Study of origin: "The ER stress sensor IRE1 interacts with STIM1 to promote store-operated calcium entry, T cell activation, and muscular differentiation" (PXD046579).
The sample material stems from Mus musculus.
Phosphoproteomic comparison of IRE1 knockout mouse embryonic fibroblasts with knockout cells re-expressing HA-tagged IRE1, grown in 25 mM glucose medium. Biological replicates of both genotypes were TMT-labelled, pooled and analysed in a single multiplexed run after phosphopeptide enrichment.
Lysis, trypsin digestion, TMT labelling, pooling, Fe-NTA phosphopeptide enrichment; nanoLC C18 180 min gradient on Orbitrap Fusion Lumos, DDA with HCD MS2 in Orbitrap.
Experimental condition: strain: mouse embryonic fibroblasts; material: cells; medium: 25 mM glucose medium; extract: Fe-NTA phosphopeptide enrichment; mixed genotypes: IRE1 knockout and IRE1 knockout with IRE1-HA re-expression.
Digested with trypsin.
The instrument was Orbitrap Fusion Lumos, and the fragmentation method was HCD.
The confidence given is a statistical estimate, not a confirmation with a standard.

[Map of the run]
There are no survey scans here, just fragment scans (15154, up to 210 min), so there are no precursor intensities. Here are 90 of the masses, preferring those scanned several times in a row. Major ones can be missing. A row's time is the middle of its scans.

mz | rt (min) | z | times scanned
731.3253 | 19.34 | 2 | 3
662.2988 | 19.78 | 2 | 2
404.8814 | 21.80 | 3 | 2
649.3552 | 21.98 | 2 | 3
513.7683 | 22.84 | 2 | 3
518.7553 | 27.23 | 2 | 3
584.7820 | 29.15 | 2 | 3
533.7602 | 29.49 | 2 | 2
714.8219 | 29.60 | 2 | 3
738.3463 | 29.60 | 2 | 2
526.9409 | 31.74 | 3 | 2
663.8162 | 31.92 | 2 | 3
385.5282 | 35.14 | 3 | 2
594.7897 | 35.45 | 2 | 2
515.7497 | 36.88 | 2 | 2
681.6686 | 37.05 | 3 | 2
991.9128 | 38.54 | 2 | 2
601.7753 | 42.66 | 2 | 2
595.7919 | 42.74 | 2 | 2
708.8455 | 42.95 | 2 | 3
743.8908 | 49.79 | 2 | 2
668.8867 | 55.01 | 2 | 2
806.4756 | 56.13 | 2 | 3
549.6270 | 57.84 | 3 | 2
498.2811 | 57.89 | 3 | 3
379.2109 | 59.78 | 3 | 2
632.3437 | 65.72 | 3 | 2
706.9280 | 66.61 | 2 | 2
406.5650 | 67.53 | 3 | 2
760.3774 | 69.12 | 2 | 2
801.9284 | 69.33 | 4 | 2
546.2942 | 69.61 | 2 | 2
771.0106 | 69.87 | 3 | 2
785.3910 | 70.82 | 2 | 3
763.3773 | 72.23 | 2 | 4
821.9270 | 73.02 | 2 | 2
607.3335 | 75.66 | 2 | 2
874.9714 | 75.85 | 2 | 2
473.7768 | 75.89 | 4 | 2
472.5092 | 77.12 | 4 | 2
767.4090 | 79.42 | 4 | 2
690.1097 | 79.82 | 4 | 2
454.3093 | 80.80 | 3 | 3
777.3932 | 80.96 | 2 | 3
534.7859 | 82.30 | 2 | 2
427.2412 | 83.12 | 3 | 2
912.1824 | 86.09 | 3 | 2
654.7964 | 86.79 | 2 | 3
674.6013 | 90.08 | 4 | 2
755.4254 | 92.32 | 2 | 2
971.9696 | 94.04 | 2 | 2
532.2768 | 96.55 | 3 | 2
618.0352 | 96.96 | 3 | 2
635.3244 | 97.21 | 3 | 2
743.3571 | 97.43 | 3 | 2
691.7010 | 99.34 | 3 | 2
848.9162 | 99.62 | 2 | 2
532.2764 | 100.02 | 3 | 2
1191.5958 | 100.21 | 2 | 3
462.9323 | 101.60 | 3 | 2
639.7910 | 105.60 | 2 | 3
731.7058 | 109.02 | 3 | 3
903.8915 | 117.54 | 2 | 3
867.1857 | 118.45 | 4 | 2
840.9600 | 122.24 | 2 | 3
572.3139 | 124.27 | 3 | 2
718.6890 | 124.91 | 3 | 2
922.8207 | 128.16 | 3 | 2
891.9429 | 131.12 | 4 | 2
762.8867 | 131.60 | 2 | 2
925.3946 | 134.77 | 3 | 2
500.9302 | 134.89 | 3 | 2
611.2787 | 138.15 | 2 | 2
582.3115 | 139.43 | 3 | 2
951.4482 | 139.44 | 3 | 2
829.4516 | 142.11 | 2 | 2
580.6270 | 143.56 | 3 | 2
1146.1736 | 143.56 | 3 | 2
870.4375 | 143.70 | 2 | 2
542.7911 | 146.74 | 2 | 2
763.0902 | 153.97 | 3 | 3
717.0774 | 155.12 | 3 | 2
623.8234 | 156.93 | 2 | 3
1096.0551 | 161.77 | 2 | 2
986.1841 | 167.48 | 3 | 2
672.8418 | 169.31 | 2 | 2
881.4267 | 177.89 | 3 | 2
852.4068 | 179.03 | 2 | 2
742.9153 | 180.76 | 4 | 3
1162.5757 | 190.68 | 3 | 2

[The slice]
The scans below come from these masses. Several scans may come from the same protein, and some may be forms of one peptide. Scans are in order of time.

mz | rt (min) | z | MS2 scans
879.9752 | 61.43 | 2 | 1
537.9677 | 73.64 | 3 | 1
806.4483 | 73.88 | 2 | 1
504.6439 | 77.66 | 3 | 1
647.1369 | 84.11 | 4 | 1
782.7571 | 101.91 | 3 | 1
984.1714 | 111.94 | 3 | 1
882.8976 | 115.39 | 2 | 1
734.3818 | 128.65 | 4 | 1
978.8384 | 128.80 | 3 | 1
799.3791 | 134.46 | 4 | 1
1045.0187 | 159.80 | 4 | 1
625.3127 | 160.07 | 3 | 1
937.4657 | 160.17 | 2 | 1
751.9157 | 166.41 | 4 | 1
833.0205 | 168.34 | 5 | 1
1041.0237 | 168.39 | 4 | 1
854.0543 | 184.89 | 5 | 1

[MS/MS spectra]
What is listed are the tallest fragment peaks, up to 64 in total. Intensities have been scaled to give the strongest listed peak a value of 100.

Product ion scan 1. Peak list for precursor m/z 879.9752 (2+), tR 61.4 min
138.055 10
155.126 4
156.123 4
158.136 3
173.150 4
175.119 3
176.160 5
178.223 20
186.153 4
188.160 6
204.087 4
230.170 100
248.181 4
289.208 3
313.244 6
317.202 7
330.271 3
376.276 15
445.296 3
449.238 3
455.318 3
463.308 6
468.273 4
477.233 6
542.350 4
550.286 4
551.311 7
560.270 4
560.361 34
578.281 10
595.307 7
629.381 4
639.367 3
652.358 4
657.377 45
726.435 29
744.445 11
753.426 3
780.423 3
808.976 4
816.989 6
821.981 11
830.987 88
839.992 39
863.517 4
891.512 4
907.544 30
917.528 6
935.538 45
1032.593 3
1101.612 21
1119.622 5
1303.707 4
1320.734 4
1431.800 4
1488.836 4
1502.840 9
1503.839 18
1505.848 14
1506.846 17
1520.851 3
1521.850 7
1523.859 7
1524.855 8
Peak identities:
cleaved tag	230.170
a1+	289.208
b1+	317.202
y1+	376.276
y2-H2O+	445.296
a2+	449.238
y2+	463.308
b4++	468.273
b2+	477.233
y3-H2O+	542.350
a3+	550.286
b6-H3PO4++	551.311
b3-H2O+	560.270
y3+	560.361
b3+	578.281
y4-H3PO4+	629.381
y5-H3PO4+	726.435
prec-H3PO4++	830.987
a4+	907.544
b4-H2O+	917.528
b4+	935.538
b5+	1032.593
b6-H3PO4+	1101.612
Peptide matches:
#1 (tmt)-SC(cam)TK(tmt)PS(ph)PSK(tmt) [0.99]
Protein: Anillin (Anln, Q8K298)

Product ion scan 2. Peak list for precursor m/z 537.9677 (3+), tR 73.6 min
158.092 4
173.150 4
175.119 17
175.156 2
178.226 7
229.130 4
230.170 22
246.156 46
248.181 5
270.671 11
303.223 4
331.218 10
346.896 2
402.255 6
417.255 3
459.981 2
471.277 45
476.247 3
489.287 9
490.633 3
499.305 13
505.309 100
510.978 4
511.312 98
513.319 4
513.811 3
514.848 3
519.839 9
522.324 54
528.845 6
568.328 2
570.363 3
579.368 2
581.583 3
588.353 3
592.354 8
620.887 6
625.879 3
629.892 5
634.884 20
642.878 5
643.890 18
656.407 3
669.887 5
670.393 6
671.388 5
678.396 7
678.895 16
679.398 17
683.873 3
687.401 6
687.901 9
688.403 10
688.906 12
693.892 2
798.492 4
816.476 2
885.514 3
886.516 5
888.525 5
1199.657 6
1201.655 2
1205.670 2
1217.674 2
Peak identities:
y1-NH3+	158.092
y1+	175.119
y2-NH3+	229.130
cleaved tag	230.170
y2+	246.156
a1+	303.223
b1+	331.218
b2+	402.255
y5++	417.255
b3-H3PO4+	471.277
y4+	476.247
prec-H3PO4+++	505.309
y7-H2O++	513.319
y7-NH3++	513.811
b6-H3PO4++	519.839
y7++	522.324
b4-H3PO4+	568.328
b7-H3PO4++	570.363
internal-K(tmt)TE	588.353
y9-H3PO4++	592.354
b8-H3PO4++	634.884
b8++	683.873
internal-PLK(tmt)TE	798.492
y5-NH3+	816.476
Peptide matches:
#1 (tmt)-TAS(ph)PLK(tmt)TEAR [0.99]
Protein: Anillin (Anln, Q8K298)

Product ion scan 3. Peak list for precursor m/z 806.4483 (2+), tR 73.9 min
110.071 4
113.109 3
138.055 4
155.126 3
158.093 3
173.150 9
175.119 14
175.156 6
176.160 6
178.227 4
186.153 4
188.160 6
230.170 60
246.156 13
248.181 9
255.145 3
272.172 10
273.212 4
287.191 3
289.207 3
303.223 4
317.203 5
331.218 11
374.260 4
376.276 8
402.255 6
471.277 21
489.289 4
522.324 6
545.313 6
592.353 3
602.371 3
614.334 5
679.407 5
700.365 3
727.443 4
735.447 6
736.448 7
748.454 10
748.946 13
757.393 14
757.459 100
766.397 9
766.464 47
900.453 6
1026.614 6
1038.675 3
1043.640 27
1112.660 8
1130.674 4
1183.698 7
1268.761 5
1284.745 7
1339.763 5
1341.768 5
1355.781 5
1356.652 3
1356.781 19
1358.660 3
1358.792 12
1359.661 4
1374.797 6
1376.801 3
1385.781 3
Same neutral mass as scan 2, at another charge and at about the same time. The peaks in common include scan 2's b1+, b2+, y1+, y2+ and y7++.
Peak identities:
y1-NH3+	158.093
y1+	175.119
cleaved tag	230.170
y2+	246.156
a1+	303.223
b1+	331.218
a2+	374.260
b2+	402.255
b3-H3PO4+	471.277
y7++	522.324
y9-H3PO4++	592.353
prec-H3PO4++	757.459
y7-NH3+	1026.614
b6-H3PO4+	1038.675
y7+	1043.640
y8-H3PO4+	1112.660
y9-H3PO4+	1183.698
b8-H3PO4+	1268.761
Peptide matches:
#1 (tmt)-TAS(ph)PLK(tmt)TEAR [0.99]
Protein: Anillin (Anln, Q8K298)

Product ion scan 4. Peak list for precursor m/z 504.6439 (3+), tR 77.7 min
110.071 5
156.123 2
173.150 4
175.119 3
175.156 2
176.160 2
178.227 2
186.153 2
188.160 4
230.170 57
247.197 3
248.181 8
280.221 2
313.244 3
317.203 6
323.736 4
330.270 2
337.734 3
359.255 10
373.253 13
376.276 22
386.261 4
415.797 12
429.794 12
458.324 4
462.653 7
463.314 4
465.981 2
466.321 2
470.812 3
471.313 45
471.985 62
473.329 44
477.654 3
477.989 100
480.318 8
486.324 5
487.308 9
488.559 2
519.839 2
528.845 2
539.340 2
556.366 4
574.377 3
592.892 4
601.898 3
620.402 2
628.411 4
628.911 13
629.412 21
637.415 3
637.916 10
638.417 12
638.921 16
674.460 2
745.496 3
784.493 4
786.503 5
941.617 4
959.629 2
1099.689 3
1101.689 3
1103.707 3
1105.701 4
Peak identities:
cleaved tag	230.170
b1+	317.203
b2++	337.734
b3++	373.253
y1+	376.276
b4++	429.794
b5-H3PO4++	471.313
prec-H3PO4+++	471.985
y2+	473.329
b6-H3PO4++	519.839
y3-H3PO4+	556.366
b2+	674.460
b3+	745.496
b5-H3PO4+	941.617
Peptide matches:
#1 (tmt)-SK(tmt)AIT(ph)PK(tmt) [0.99]
Protein: Anillin (Anln, Q8K298)

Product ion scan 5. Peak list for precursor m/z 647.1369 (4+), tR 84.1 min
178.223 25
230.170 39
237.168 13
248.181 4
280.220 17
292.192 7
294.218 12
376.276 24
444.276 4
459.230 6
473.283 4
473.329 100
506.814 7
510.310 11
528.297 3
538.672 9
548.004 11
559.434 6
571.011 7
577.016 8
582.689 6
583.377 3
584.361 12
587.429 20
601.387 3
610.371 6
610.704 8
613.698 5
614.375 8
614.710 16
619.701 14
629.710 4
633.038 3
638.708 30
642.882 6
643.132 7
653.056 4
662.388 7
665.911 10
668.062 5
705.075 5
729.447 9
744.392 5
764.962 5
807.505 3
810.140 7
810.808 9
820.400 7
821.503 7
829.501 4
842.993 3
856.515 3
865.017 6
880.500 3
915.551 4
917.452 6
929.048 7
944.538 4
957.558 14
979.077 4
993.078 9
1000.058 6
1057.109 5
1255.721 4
Peak identities:
cleaved tag	230.170
y2++	237.168
b1++	294.218
y1+	376.276
b5+++	444.276
y2+	473.329
b7+++	510.310
b8+++	548.004
a1+	559.434
b9+++	577.016
y3-H2O+	583.377
y3-NH3+	584.361
b1+	587.429
y3+	601.387
b10+++	619.701
b11+++	638.708
prec-NH3++++	642.882
prec-NH3++++ M+1	643.132
b12+++	662.388
b5++	665.911
b13+++	705.075
y5+	729.447
internal-PC(cam)EK(tmt)	744.392
b7++	764.962
b8++	821.503
b9++	865.017
b10++	929.048
y7+	944.538
b11++	957.558
b12++	993.078
y14++	1000.058
b13++	1057.109
y10+	1255.721
Peptide matches:
#1 (tmt)-K(tmt)PC(cam)EK(tmt)PTLSQGAQPK(tmt) [0.99]
Protein: Anillin (Anln, Q8K298)

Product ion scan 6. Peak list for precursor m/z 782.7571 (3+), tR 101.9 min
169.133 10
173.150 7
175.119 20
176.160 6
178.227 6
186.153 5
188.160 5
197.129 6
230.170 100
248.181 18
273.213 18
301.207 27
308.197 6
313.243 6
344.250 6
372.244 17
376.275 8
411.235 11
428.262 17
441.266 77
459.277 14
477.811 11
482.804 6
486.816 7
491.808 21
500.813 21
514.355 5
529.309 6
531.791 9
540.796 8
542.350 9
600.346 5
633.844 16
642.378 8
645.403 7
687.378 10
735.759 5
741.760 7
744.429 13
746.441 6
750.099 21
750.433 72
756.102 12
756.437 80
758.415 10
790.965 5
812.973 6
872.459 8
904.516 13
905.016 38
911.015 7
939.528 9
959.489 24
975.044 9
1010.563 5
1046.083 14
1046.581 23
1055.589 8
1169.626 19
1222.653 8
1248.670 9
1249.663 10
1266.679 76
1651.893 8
Peak identities:
internal-PV-CO	169.133
y1+	175.119
internal-PV	197.129
cleaved tag	230.170
a1+	273.213
b1+	301.207
internal-PPI	308.197
a2+	344.250
b2+	372.244
y4-NH3+	411.235
y4+	428.262
b3-H3PO4+	441.266
b6-H3PO4++	491.808
y5+	529.309
b6-H2O++	531.791
b6++	540.796
internal-PSK(tmt)	542.350
y6+	600.346
y13++	633.844
b9-H3PO4++	645.403
y7+	687.378
prec-H3PO4+++	750.099
y8+	758.415
y9+	872.459
y16++	904.516
b15-H3PO4++	911.015
y10+	959.489
y12+	1169.626
y13-H2O+	1248.670
y13-NH3+	1249.663
y13+	1266.679
Peptide matches:
#1 (tmt)-AAS(ph)PSK(tmt)PPISNASATPVGR [0.85]
#2 (tmt)-AASPS(ph)K(tmt)PPISNASATPVGR [0.15]
The fragments leave the site open.
Protein: Anillin (Anln, Q8K298)

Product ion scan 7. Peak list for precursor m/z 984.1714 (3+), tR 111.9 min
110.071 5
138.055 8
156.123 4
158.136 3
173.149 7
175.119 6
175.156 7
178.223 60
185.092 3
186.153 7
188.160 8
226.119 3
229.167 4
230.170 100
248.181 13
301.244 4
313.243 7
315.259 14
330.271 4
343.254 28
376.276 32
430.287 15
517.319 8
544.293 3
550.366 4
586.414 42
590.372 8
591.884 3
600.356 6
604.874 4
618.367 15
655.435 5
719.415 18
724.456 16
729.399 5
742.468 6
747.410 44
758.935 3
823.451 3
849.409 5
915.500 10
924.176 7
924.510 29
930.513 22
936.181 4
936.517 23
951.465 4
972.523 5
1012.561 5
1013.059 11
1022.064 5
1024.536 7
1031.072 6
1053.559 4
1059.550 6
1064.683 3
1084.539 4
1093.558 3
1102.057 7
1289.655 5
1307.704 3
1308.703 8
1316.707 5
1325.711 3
Peak identities:
internal-PAG	226.119
cleaved tag	230.170
a1+	315.259
b1+	343.254
y1+	376.276
b2+	430.287
b3+	517.319
y6-H3PO4++	550.366
y3+	586.414
a4+	590.372
b4-H2O+	600.356
b4+	618.367
y4-H3PO4+	655.435
a5+	719.415
b5-H2O+	729.399
y5-H3PO4+	742.468
b5+	747.410
b7+	915.500
b8+	972.523
y16-H3PO4++	1053.559
b9+	1059.550
b11+	1289.655
Peptide matches:
#1 (tmt)-LSSTEPAGSTESEM(ox)TK(tmt)SS(ph)PLK(tmt) [0.90]
#2 (tmt)-LSSTEPAGSTESEM(ox)TK(tmt)S(ph)SPLK(tmt) [0.05]
The fragments leave the site open.
Protein: Anillin (Anln, Q8K298)

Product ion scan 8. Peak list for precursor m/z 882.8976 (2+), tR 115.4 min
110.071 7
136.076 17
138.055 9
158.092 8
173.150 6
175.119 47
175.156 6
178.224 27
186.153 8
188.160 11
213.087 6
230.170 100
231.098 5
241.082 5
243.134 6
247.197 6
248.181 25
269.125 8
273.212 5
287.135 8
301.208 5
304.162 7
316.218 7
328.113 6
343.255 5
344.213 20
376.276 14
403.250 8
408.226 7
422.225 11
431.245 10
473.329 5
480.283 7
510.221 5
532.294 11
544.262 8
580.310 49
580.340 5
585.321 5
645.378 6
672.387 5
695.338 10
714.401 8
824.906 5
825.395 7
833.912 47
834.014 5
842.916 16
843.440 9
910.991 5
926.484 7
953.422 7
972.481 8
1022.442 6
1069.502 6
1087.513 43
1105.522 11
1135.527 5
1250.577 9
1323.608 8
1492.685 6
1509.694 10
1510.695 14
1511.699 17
Peak identities:
immonium Y	136.076
y1-NH3+	158.092
y1+	175.119
cleaved tag	230.170
internal-IE	243.134
y2-NH3+	287.135
y2+	304.162
a1+	316.218
b1+	344.213
a2+	403.250
b2+	431.245
b3+	532.294
y4+	580.310
b4+	645.378
y5+	695.338
b5-H3PO4+	714.401
prec-H3PO4++	833.912
b6-H3PO4+	843.440
y7+	953.422
b7-H3PO4+	972.481
y8-H3PO4+	1022.442
b8-H3PO4+	1087.513
y9-H3PO4+	1135.527
b9-H3PO4+	1250.577
y11-H3PO4+	1323.608
Peptide matches:
#1 (tmt)-NSTLS(ph)EEDYIER [0.99]
Protein: BCL2/adenovirus E1B 19 kDa protein-interacting protein 3 (Bnip3, O55003)

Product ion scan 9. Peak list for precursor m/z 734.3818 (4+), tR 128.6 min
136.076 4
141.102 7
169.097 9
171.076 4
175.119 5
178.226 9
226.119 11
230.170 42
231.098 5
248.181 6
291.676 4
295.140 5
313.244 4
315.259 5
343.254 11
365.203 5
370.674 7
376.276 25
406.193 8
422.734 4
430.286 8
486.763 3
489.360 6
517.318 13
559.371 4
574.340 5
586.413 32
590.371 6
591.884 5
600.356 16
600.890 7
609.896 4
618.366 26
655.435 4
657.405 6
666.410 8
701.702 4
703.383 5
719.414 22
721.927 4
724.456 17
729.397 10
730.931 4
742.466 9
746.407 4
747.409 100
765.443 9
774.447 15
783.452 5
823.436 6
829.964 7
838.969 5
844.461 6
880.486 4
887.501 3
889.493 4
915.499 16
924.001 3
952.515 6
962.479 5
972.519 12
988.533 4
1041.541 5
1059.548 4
Compared with scan 7, this peptide measures about 15.99 Da lighter. Recurring here: scan 7's b3+, b4+, b5+, b7+, b8+, b9+, y1+ and y3+.
Peak identities:
internal-PA-CO	141.102
internal-PA	169.097
internal-PAG	226.119
cleaved tag	230.170
internal-TE	231.098
a1+	315.259
b1+	343.254
y1+	376.276
b2+	430.286
y2+	489.360
b3+	517.318
y3+	586.413
a4+	590.371
b4-H2O+	600.356
y7-H3PO4++	600.890
b4+	618.366
y4-H3PO4+	655.435
y8-H3PO4++	666.410
a5+	719.414
b5-H2O+	729.397
y9-H3PO4++	730.931
y5-H3PO4+	742.466
b5+	747.409
y10-H3PO4++	774.447
y10++	823.436
y11-H3PO4++	838.969
b6+	844.461
a7+	887.501
y12-H3PO4++	889.493
b7+	915.499
b8+	972.519
b9-H2O+	1041.541
b9+	1059.548
Peptide matches:
#1 (tmt)-LSSTEPAGSTESEMTK(tmt)SS(ph)PLK(tmt) [0.80]
#2 (tmt)-LSSTEPAGSTESEMTK(tmt)S(ph)SPLK(tmt) [0.10]
#3 (tmt)-LSSTEPAGSTESEMT(ph)K(tmt)SSPLK(tmt) [0.05]
The fragments leave the site open.
Protein: Anillin (Anln, Q8K298)

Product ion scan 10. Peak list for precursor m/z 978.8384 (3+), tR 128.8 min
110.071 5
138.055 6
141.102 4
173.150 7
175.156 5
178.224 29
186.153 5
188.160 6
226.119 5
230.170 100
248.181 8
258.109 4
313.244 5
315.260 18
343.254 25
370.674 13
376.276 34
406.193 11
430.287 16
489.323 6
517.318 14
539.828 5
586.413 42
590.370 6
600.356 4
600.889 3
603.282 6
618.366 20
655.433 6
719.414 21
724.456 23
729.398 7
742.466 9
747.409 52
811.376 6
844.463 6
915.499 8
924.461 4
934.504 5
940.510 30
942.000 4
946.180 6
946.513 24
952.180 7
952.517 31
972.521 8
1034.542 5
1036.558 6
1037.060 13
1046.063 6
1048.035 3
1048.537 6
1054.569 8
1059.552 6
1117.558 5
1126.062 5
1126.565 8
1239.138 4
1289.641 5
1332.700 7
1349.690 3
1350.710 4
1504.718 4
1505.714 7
Relative to scan 7, the neutral mass is about 16.00 Da lighter. The peaks in common include scan 7's b4+, b5+, b7+, b8+, b9+, b11+, y1+ and y3+.
Peak identities:
internal-PAG	226.119
cleaved tag	230.170
a1+	315.260
b1+	343.254
y1+	376.276
b2+	430.287
a3+	489.323
b3+	517.318
y3+	586.413
a4+	590.370
b4-H2O+	600.356
y7-H3PO4++	600.889
b4+	618.366
y4-H3PO4+	655.433
a5+	719.414
b5-H2O+	729.398
y5-H3PO4+	742.466
b5+	747.409
b6+	844.463
b7+	915.499
prec-H3PO4+++	946.180
b8+	972.521
b16++	1048.035
b16++ M+1	1048.537
b9+	1059.552
b18-H3PO4++	1126.062
b18-H3PO4++ M+1	1126.565
b11+	1289.641
b13+	1505.714
Peptide matches:
#1 (tmt)-LSSTEPAGSTESEMTK(tmt)SS(ph)PLK(tmt) [0.95]
Protein: Anillin (Anln, Q8K298)

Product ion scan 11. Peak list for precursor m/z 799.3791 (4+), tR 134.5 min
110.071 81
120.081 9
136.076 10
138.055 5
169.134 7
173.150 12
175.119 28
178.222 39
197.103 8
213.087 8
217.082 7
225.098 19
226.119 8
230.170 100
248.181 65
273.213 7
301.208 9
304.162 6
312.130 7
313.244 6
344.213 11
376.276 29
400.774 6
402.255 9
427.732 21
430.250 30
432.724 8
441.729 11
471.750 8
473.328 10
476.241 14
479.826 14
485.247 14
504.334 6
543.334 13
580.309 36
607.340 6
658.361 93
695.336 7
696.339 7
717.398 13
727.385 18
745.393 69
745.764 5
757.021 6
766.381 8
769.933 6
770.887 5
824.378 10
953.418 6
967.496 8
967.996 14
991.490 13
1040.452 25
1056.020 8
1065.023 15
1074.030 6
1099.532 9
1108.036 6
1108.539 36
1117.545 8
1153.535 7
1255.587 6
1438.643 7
Against scan 8, this peptide measures about 1429.71 Da heavier. The peaks in common include scan 8's y1+, y2+, y4+, y5+ and y7+.
Peak identities:
immonium H	110.071
immonium F	120.081
immonium Y	136.076
y1+	175.119
internal-SH-CO	197.103
internal-SE	217.082
internal-SH	225.098
cleaved tag	230.170
a1+	273.213
b1+	301.208
y2+	304.162
a2+	402.255
b2+	430.250
b6-H2O++	432.724
b6++	441.729
b7-H3PO4++	476.241
b3+	543.334
y4+	580.309
b4+	658.361
y5+	695.336
a5+	717.398
b5-H2O+	727.385
b5+	745.393
y6+	824.378
y7+	953.418
y15-NH3++	991.490
y8+	1040.452
y16-NH3++	1065.023
y17-H3PO4++	1108.036
y9+	1153.535
y12-NH3+	1438.643
Peptide matches:
#1 (tmt)-AEIDSHS(ph)FGEK(tmt)NSTLSEEDYIER [0.55]
#2 (tmt)-AEIDSHSFGEK(tmt)NS(ph)TLSEEDYIER [0.25]
#3 (tmt)-AEIDSHSFGEK(tmt)NST(ph)LSEEDYIER [0.15]
The fragments leave the site open.
Protein: BCL2/adenovirus E1B 19 kDa protein-interacting protein 3 (Bnip3, O55003)

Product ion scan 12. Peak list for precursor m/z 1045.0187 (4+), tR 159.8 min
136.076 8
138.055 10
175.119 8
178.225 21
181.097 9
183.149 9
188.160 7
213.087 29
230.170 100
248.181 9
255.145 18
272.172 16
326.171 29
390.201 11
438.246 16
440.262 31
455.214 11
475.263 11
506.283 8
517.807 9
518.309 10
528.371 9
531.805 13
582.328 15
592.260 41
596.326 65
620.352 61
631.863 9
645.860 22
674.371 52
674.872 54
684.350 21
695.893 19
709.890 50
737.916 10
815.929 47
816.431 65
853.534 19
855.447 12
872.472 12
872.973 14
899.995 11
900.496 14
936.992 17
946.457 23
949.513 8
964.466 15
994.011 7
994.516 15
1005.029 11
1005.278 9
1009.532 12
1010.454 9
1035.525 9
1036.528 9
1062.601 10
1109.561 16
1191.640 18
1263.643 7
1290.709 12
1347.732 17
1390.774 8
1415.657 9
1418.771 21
Peak identities:
y1+	175.119
internal-PD	213.087
cleaved tag	230.170
y2-NH3+	255.145
y2+	272.172
internal-PDL	326.171
b1+	390.201
y4+	440.262
internal-PDLE	455.214
b4++	475.263
internal-VAK(tmt)	528.371
b5++	531.805
b3+	592.260
b6++	596.326
y6-CH4SO+	620.352
b7++	645.860
b8++	674.371
b8++ M+1	674.872
y6+	684.350
b9++	709.890
b11++	815.929
b11++ M+1	816.431
internal-PIDVAK(tmt)	853.534
b12++	872.472
b12++ M+1	872.973
b13++	936.992
b4+	949.513
b14++	994.011
b14++ M+1	994.516
y9-H3PO4+	1010.454
b15-H2O++	1035.525
b5+	1062.601
b6+	1191.640
b7+	1290.709
b8+	1347.732
a9+	1390.774
b9+	1418.771
Peptide matches:
#1 (tmt)-C(cam)SDK(tmt)IEVGAPDLENTEPIDVAK(tmt)PC(cam)S(ph)PM(ox)PAPR [0.98]
Protein: Anillin (Anln, Q8K298)

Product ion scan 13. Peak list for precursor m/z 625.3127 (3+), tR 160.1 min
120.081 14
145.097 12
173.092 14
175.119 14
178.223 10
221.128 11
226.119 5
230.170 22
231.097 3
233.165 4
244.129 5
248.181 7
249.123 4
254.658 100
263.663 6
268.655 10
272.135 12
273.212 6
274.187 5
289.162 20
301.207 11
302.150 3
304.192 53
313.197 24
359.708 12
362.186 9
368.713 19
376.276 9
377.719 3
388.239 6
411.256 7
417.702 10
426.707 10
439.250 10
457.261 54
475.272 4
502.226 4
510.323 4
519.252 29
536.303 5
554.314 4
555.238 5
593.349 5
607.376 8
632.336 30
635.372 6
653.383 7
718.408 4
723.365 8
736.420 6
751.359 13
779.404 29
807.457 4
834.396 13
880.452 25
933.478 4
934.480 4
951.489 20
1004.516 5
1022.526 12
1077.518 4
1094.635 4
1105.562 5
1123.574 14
Peak identities:
immonium F	120.081
internal-TA-CO	145.097
internal-TA	173.092
y1+	175.119
internal-TF-CO	221.128
internal-TAA-H2O	226.119
cleaved tag	230.170
internal-TE	231.097
internal-TAA	244.129
internal-TF	249.123
y2-NH3+	272.135
a1+	273.212
y2+	289.162
b1+	301.207
b2+	388.239
b3-H3PO4+	457.261
y4-NH3+	502.226
y4+	519.252
b4-H3PO4+	554.314
b3+	555.238
y5+	632.336
b5-H3PO4+	653.383
a5+	723.365
b5+	751.359
y6+	779.404
b6-H2O+	834.396
y7+	880.452
y8-H2O+	933.478
y8-H2O+ M+1	934.480
y8+	951.489
y9-H2O+	1004.516
y9+	1022.526
b9-H2O+	1077.518
y10-H2O+	1105.562
y10+	1123.574
Peptide matches:
#1 (tmt)-ASS(ph)PVTAATFITENR [0.98]
Protein: Anillin (Anln, Q8K298)

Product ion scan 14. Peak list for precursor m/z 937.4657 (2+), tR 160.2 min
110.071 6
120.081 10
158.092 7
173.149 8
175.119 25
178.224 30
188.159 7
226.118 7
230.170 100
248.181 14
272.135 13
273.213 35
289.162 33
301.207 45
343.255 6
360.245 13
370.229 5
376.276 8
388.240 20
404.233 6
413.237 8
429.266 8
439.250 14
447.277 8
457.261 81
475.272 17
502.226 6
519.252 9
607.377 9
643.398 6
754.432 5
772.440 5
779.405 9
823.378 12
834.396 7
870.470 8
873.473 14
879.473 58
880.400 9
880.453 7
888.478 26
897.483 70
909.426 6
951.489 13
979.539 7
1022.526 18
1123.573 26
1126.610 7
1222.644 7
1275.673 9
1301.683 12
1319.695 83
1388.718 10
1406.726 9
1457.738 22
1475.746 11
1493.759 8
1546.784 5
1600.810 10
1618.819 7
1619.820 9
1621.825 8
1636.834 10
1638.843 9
The same neutral mass as scan 13, at another charge and at about the same time. The peaks in common include that scan's y1+, y2+, y4+, y6+, y7+, y8+, y9+ and y10+.
Peak identities:
immonium F	120.081
y1-NH3+	158.092
y1+	175.119
cleaved tag	230.170
y2-NH3+	272.135
a1+	273.213
y2+	289.162
b1+	301.207
a2+	360.245
b2-H2O+	370.229
b2+	388.240
b3-H3PO4+	457.261
y4-NH3+	502.226
y4+	519.252
b6-H3PO4+	754.432
y6+	779.405
b6-H2O+	834.396
y7+	880.453
prec-H3PO4++	888.478
y8+	951.489
y9+	1022.526
y10+	1123.573
y11+	1222.644
y12-H2O+	1301.683
y12+	1319.695
y13-H3PO4+	1388.718
y14-H3PO4+	1475.746
Peptide matches:
#1 (tmt)-ASS(ph)PVTAATFITENR [0.98]
Protein: Anillin (Anln, Q8K298)

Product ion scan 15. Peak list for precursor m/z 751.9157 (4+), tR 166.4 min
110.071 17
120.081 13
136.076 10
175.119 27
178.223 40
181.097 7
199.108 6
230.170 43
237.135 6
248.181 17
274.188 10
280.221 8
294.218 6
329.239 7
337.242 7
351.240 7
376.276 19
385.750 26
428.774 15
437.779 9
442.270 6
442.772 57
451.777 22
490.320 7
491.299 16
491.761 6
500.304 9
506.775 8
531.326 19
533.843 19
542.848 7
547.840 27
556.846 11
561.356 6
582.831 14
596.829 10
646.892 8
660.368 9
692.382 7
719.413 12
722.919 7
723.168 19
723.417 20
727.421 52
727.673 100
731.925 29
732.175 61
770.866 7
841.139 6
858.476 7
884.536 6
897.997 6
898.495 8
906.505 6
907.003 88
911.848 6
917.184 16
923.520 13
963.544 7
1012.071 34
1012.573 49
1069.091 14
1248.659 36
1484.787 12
Peak identities:
immonium F	120.081
y1+	175.119
internal-PT-H2O	181.097
internal-PT	199.108
cleaved tag	230.170
y2+	274.188
b1++	294.218
b2++	351.240
b3-H3PO4++	385.750
b4-H3PO4++	442.772
b5-H3PO4++	491.299
b4++	491.761
y5+	531.326
b6-H3PO4++	547.840
b6++	596.829
b8-H3PO4++	646.892
y6+	660.368
prec-H3PO4++++	727.421
prec-H3PO4++++ M+1	727.673
y16++	858.476
b4-H3PO4+	884.536
y17-H2O++	897.997
y17-NH3++	898.495
y8+	906.505
y17++	907.003
y18++	963.544
y19++	1012.071
y19++ M+1	1012.573
y20++	1069.091
y12+	1248.659
y14-NH3+	1484.787
Peptide matches:
#1 (tmt)-K(tmt)NS(ph)NPLPTLPRPSGTFVEGSIVR [0.99]
Protein: Structural maintenance of chromosomes protein 5 (Smc5, Q8CG46)

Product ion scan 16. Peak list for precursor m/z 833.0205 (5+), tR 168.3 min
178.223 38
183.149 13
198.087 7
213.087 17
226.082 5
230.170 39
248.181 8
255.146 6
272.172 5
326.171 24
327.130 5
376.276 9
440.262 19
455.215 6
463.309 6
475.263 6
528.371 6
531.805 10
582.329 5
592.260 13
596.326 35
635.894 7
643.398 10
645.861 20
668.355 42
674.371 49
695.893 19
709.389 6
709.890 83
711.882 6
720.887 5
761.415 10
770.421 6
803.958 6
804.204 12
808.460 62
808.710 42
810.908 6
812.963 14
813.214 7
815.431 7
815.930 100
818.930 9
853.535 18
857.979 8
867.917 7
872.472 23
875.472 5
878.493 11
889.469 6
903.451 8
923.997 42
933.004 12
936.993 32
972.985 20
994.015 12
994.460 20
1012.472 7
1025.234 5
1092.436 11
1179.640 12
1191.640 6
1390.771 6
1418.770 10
Relative to scan 12, this peptide measures about 15.98 Da lighter. Recurring here: scan 12's b9+, b9++, b11++, b12++, b13++, b14++, y2+ and y4+. Shifted by that mass: that scan's y6+ to 668.355.
Peak identities:
internal-PD	213.087
cleaved tag	230.170
y2-NH3+	255.146
y2+	272.172
y6-NH3++	326.171
y4+	440.262
internal-PDLE	455.215
b4++	475.263
internal-VAK(tmt)	528.371
b5++	531.805
b3+	592.260
b6++	596.326
internal-DVAK(tmt)	643.398
b7++	645.861
y6+	668.355
b8++	674.371
b9++	709.890
y11-H3PO4++	711.882
y12-H3PO4++	761.415
b11++	815.930
y13-H3PO4++	818.930
internal-PIDVAK(tmt)	853.535
y13++	867.917
b12++	872.472
y14-H3PO4++	875.472
y15-H3PO4++	923.997
b13++	936.993
y15++	972.985
b14++	994.015
y9-H3PO4+	994.460
y9+	1092.436
b6+	1191.640
a9+	1390.771
b9+	1418.770
Peptide matches:
#1 (tmt)-C(cam)SDK(tmt)IEVGAPDLENTEPIDVAK(tmt)PC(cam)S(ph)PMPAPR [0.99]
Protein: Anillin (Anln, Q8K298)

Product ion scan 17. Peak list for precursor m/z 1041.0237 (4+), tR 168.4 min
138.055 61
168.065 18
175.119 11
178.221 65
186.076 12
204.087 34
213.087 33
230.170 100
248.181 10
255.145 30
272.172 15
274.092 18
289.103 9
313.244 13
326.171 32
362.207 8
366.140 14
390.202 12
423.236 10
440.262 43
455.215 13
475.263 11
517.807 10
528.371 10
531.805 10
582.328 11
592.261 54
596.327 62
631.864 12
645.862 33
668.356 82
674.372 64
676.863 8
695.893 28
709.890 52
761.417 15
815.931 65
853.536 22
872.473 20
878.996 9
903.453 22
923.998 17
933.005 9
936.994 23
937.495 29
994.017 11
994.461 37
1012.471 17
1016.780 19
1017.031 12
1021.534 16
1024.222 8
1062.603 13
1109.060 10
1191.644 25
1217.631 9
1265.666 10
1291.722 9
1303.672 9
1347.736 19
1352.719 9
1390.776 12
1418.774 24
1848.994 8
The same neutral mass as scan 16, in a different charge state and at about the same time. The peaks in common include scan 16's b9++, b11++, b12++, b13++, b14++, y2+, y4+ and y6+.
Peak identities:
y1+	175.119
internal-PD	213.087
cleaved tag	230.170
y2-NH3+	255.145
y2+	272.172
y6-NH3++	326.171
a1+	362.207
b1+	390.202
y4-NH3+	423.236
y4+	440.262
internal-PDLE	455.215
b4++	475.263
internal-VAK(tmt)	528.371
b5++	531.805
b3+	592.261
b6++	596.327
b7++	645.862
y6+	668.356
b8++	674.372
b9++	709.890
y12-H3PO4++	761.417
b11++	815.931
internal-PIDVAK(tmt)	853.536
b12++	872.473
y15-H3PO4++	923.998
b13++	936.994
b13++ M+1	937.495
b14++	994.017
y9-H3PO4+	994.461
b5+	1062.603
b16++	1109.060
b6+	1191.644
b8+	1347.736
a9+	1390.776
b9+	1418.774
Peptide matches:
#1 (tmt)-C(cam)SDK(tmt)IEVGAPDLENTEPIDVAK(tmt)PC(cam)S(ph)PMPAPR [0.99]
Protein: Anillin (Anln, Q8K298)

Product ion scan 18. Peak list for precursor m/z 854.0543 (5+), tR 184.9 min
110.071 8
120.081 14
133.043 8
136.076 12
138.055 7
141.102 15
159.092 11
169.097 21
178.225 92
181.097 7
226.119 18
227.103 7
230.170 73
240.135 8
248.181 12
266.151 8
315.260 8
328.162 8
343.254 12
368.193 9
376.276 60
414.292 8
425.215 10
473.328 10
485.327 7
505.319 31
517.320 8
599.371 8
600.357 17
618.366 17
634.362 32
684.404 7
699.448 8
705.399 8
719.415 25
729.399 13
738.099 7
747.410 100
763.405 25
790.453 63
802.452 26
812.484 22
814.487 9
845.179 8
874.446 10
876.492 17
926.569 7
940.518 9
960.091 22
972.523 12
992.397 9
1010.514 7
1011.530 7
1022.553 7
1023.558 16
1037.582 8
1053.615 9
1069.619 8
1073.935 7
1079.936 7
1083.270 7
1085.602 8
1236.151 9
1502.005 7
Peak identities:
immonium F	120.081
internal-PAG	226.119
cleaved tag	230.170
a1+	315.260
b1+	343.254
y1+	376.276
y2+	505.319
b3+	517.320
b4-H2O+	600.357
b4+	618.366
y3+	634.362
a5+	719.415
b5-H2O+	729.399
b5+	747.410
y4+	763.405
y5+	876.492
b8+	972.523
y6+	1023.558
Peptide matches:
#1 (tmt)-LSSTEPAGSTESEMTK(tmt)SS(ph)PLK(tmt)ITLFLEEEK(tmt) [0.30]
#2 (tmt)-LSSTEPAGS(ph)TESEMTK(tmt)SSPLK(tmt)ITLFLEEEK(tmt) [0.15]
#3 (tmt)-LSSTEPAGSTESEMTK(tmt)SSPLK(tmt)IT(ph)LFLEEEK(tmt) [0.10]
#4 (tmt)-LSSTEPAGSTES(ph)EMTK(tmt)SSPLK(tmt)ITLFLEEEK(tmt) [0.10]
#5 something else [0.35]
The fragments leave the site open.
Protein: Anillin (Anln, Q8K298), if the peptide is right

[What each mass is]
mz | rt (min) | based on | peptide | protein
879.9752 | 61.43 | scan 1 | (tmt)-SC(cam)TK(tmt)PS(ph)PSK(tmt) | Anln
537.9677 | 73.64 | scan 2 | (tmt)-TAS(ph)PLK(tmt)TEAR | Anln
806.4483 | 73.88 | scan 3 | (tmt)-TAS(ph)PLK(tmt)TEAR | Anln
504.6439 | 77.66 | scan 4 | (tmt)-SK(tmt)AIT(ph)PK(tmt) | Anln
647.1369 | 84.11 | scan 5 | (tmt)-K(tmt)PC(cam)EK(tmt)PTLSQGAQPK(tmt) | Anln
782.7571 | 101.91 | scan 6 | (tmt)-AAS(ph)PSK(tmt)PPISNASATPVGR (site uncertain) | Anln
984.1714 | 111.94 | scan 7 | (tmt)-LSSTEPAGSTESEM(ox)TK(tmt)SS(ph)PLK(tmt) (site uncertain) | Anln
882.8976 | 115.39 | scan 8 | (tmt)-NSTLS(ph)EEDYIER | Bnip3
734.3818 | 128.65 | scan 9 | (tmt)-LSSTEPAGSTESEMTK(tmt)SS(ph)PLK(tmt) (site uncertain) | Anln
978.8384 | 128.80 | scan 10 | (tmt)-LSSTEPAGSTESEMTK(tmt)SS(ph)PLK(tmt) | Anln
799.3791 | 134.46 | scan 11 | (tmt)-AEIDSHS(ph)FGEK(tmt)NSTLSEEDYIER (site uncertain) | Bnip3
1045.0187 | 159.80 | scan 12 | (tmt)-C(cam)SDK(tmt)IEVGAPDLENTEPIDVAK(tmt)PC(cam)S(ph)PM(ox)PAPR | Anln
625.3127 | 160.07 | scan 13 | (tmt)-ASS(ph)PVTAATFITENR | Anln
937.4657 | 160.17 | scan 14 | (tmt)-ASS(ph)PVTAATFITENR | Anln
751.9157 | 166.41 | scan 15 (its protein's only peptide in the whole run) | (tmt)-K(tmt)NS(ph)NPLPTLPRPSGTFVEGSIVR | Smc5 (rests on one peptide)
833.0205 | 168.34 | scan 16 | (tmt)-C(cam)SDK(tmt)IEVGAPDLENTEPIDVAK(tmt)PC(cam)S(ph)PMPAPR | Anln
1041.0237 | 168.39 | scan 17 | (tmt)-C(cam)SDK(tmt)IEVGAPDLENTEPIDVAK(tmt)PC(cam)S(ph)PMPAPR | Anln
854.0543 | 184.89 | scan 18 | (tmt)-LSSTEPAGSTESEMTK(tmt)SS(ph)PLK(tmt)ITLFLEEEK(tmt) (only a guess) | Anln, if the peptide is right

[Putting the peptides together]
- Scans 1, 2, 3, 4, 5, 6, 7, 9, 10, 12, 13, 14, 16 and 17: 8 peptides of Anillin (Anln, Q8K298). These scans cover residues 61-69, 72-102, 178-196, 291-305, 316-340, 496-516 and 899-905 of its 1121 residues. Scan 18 may belong here too.
- Scans 8 and 11: 2 peptides of BCL2/adenovirus E1B 19 kDa protein-interacting protein 3 (Bnip3, O55003). These scans cover residues 73-95 of its 187 residues.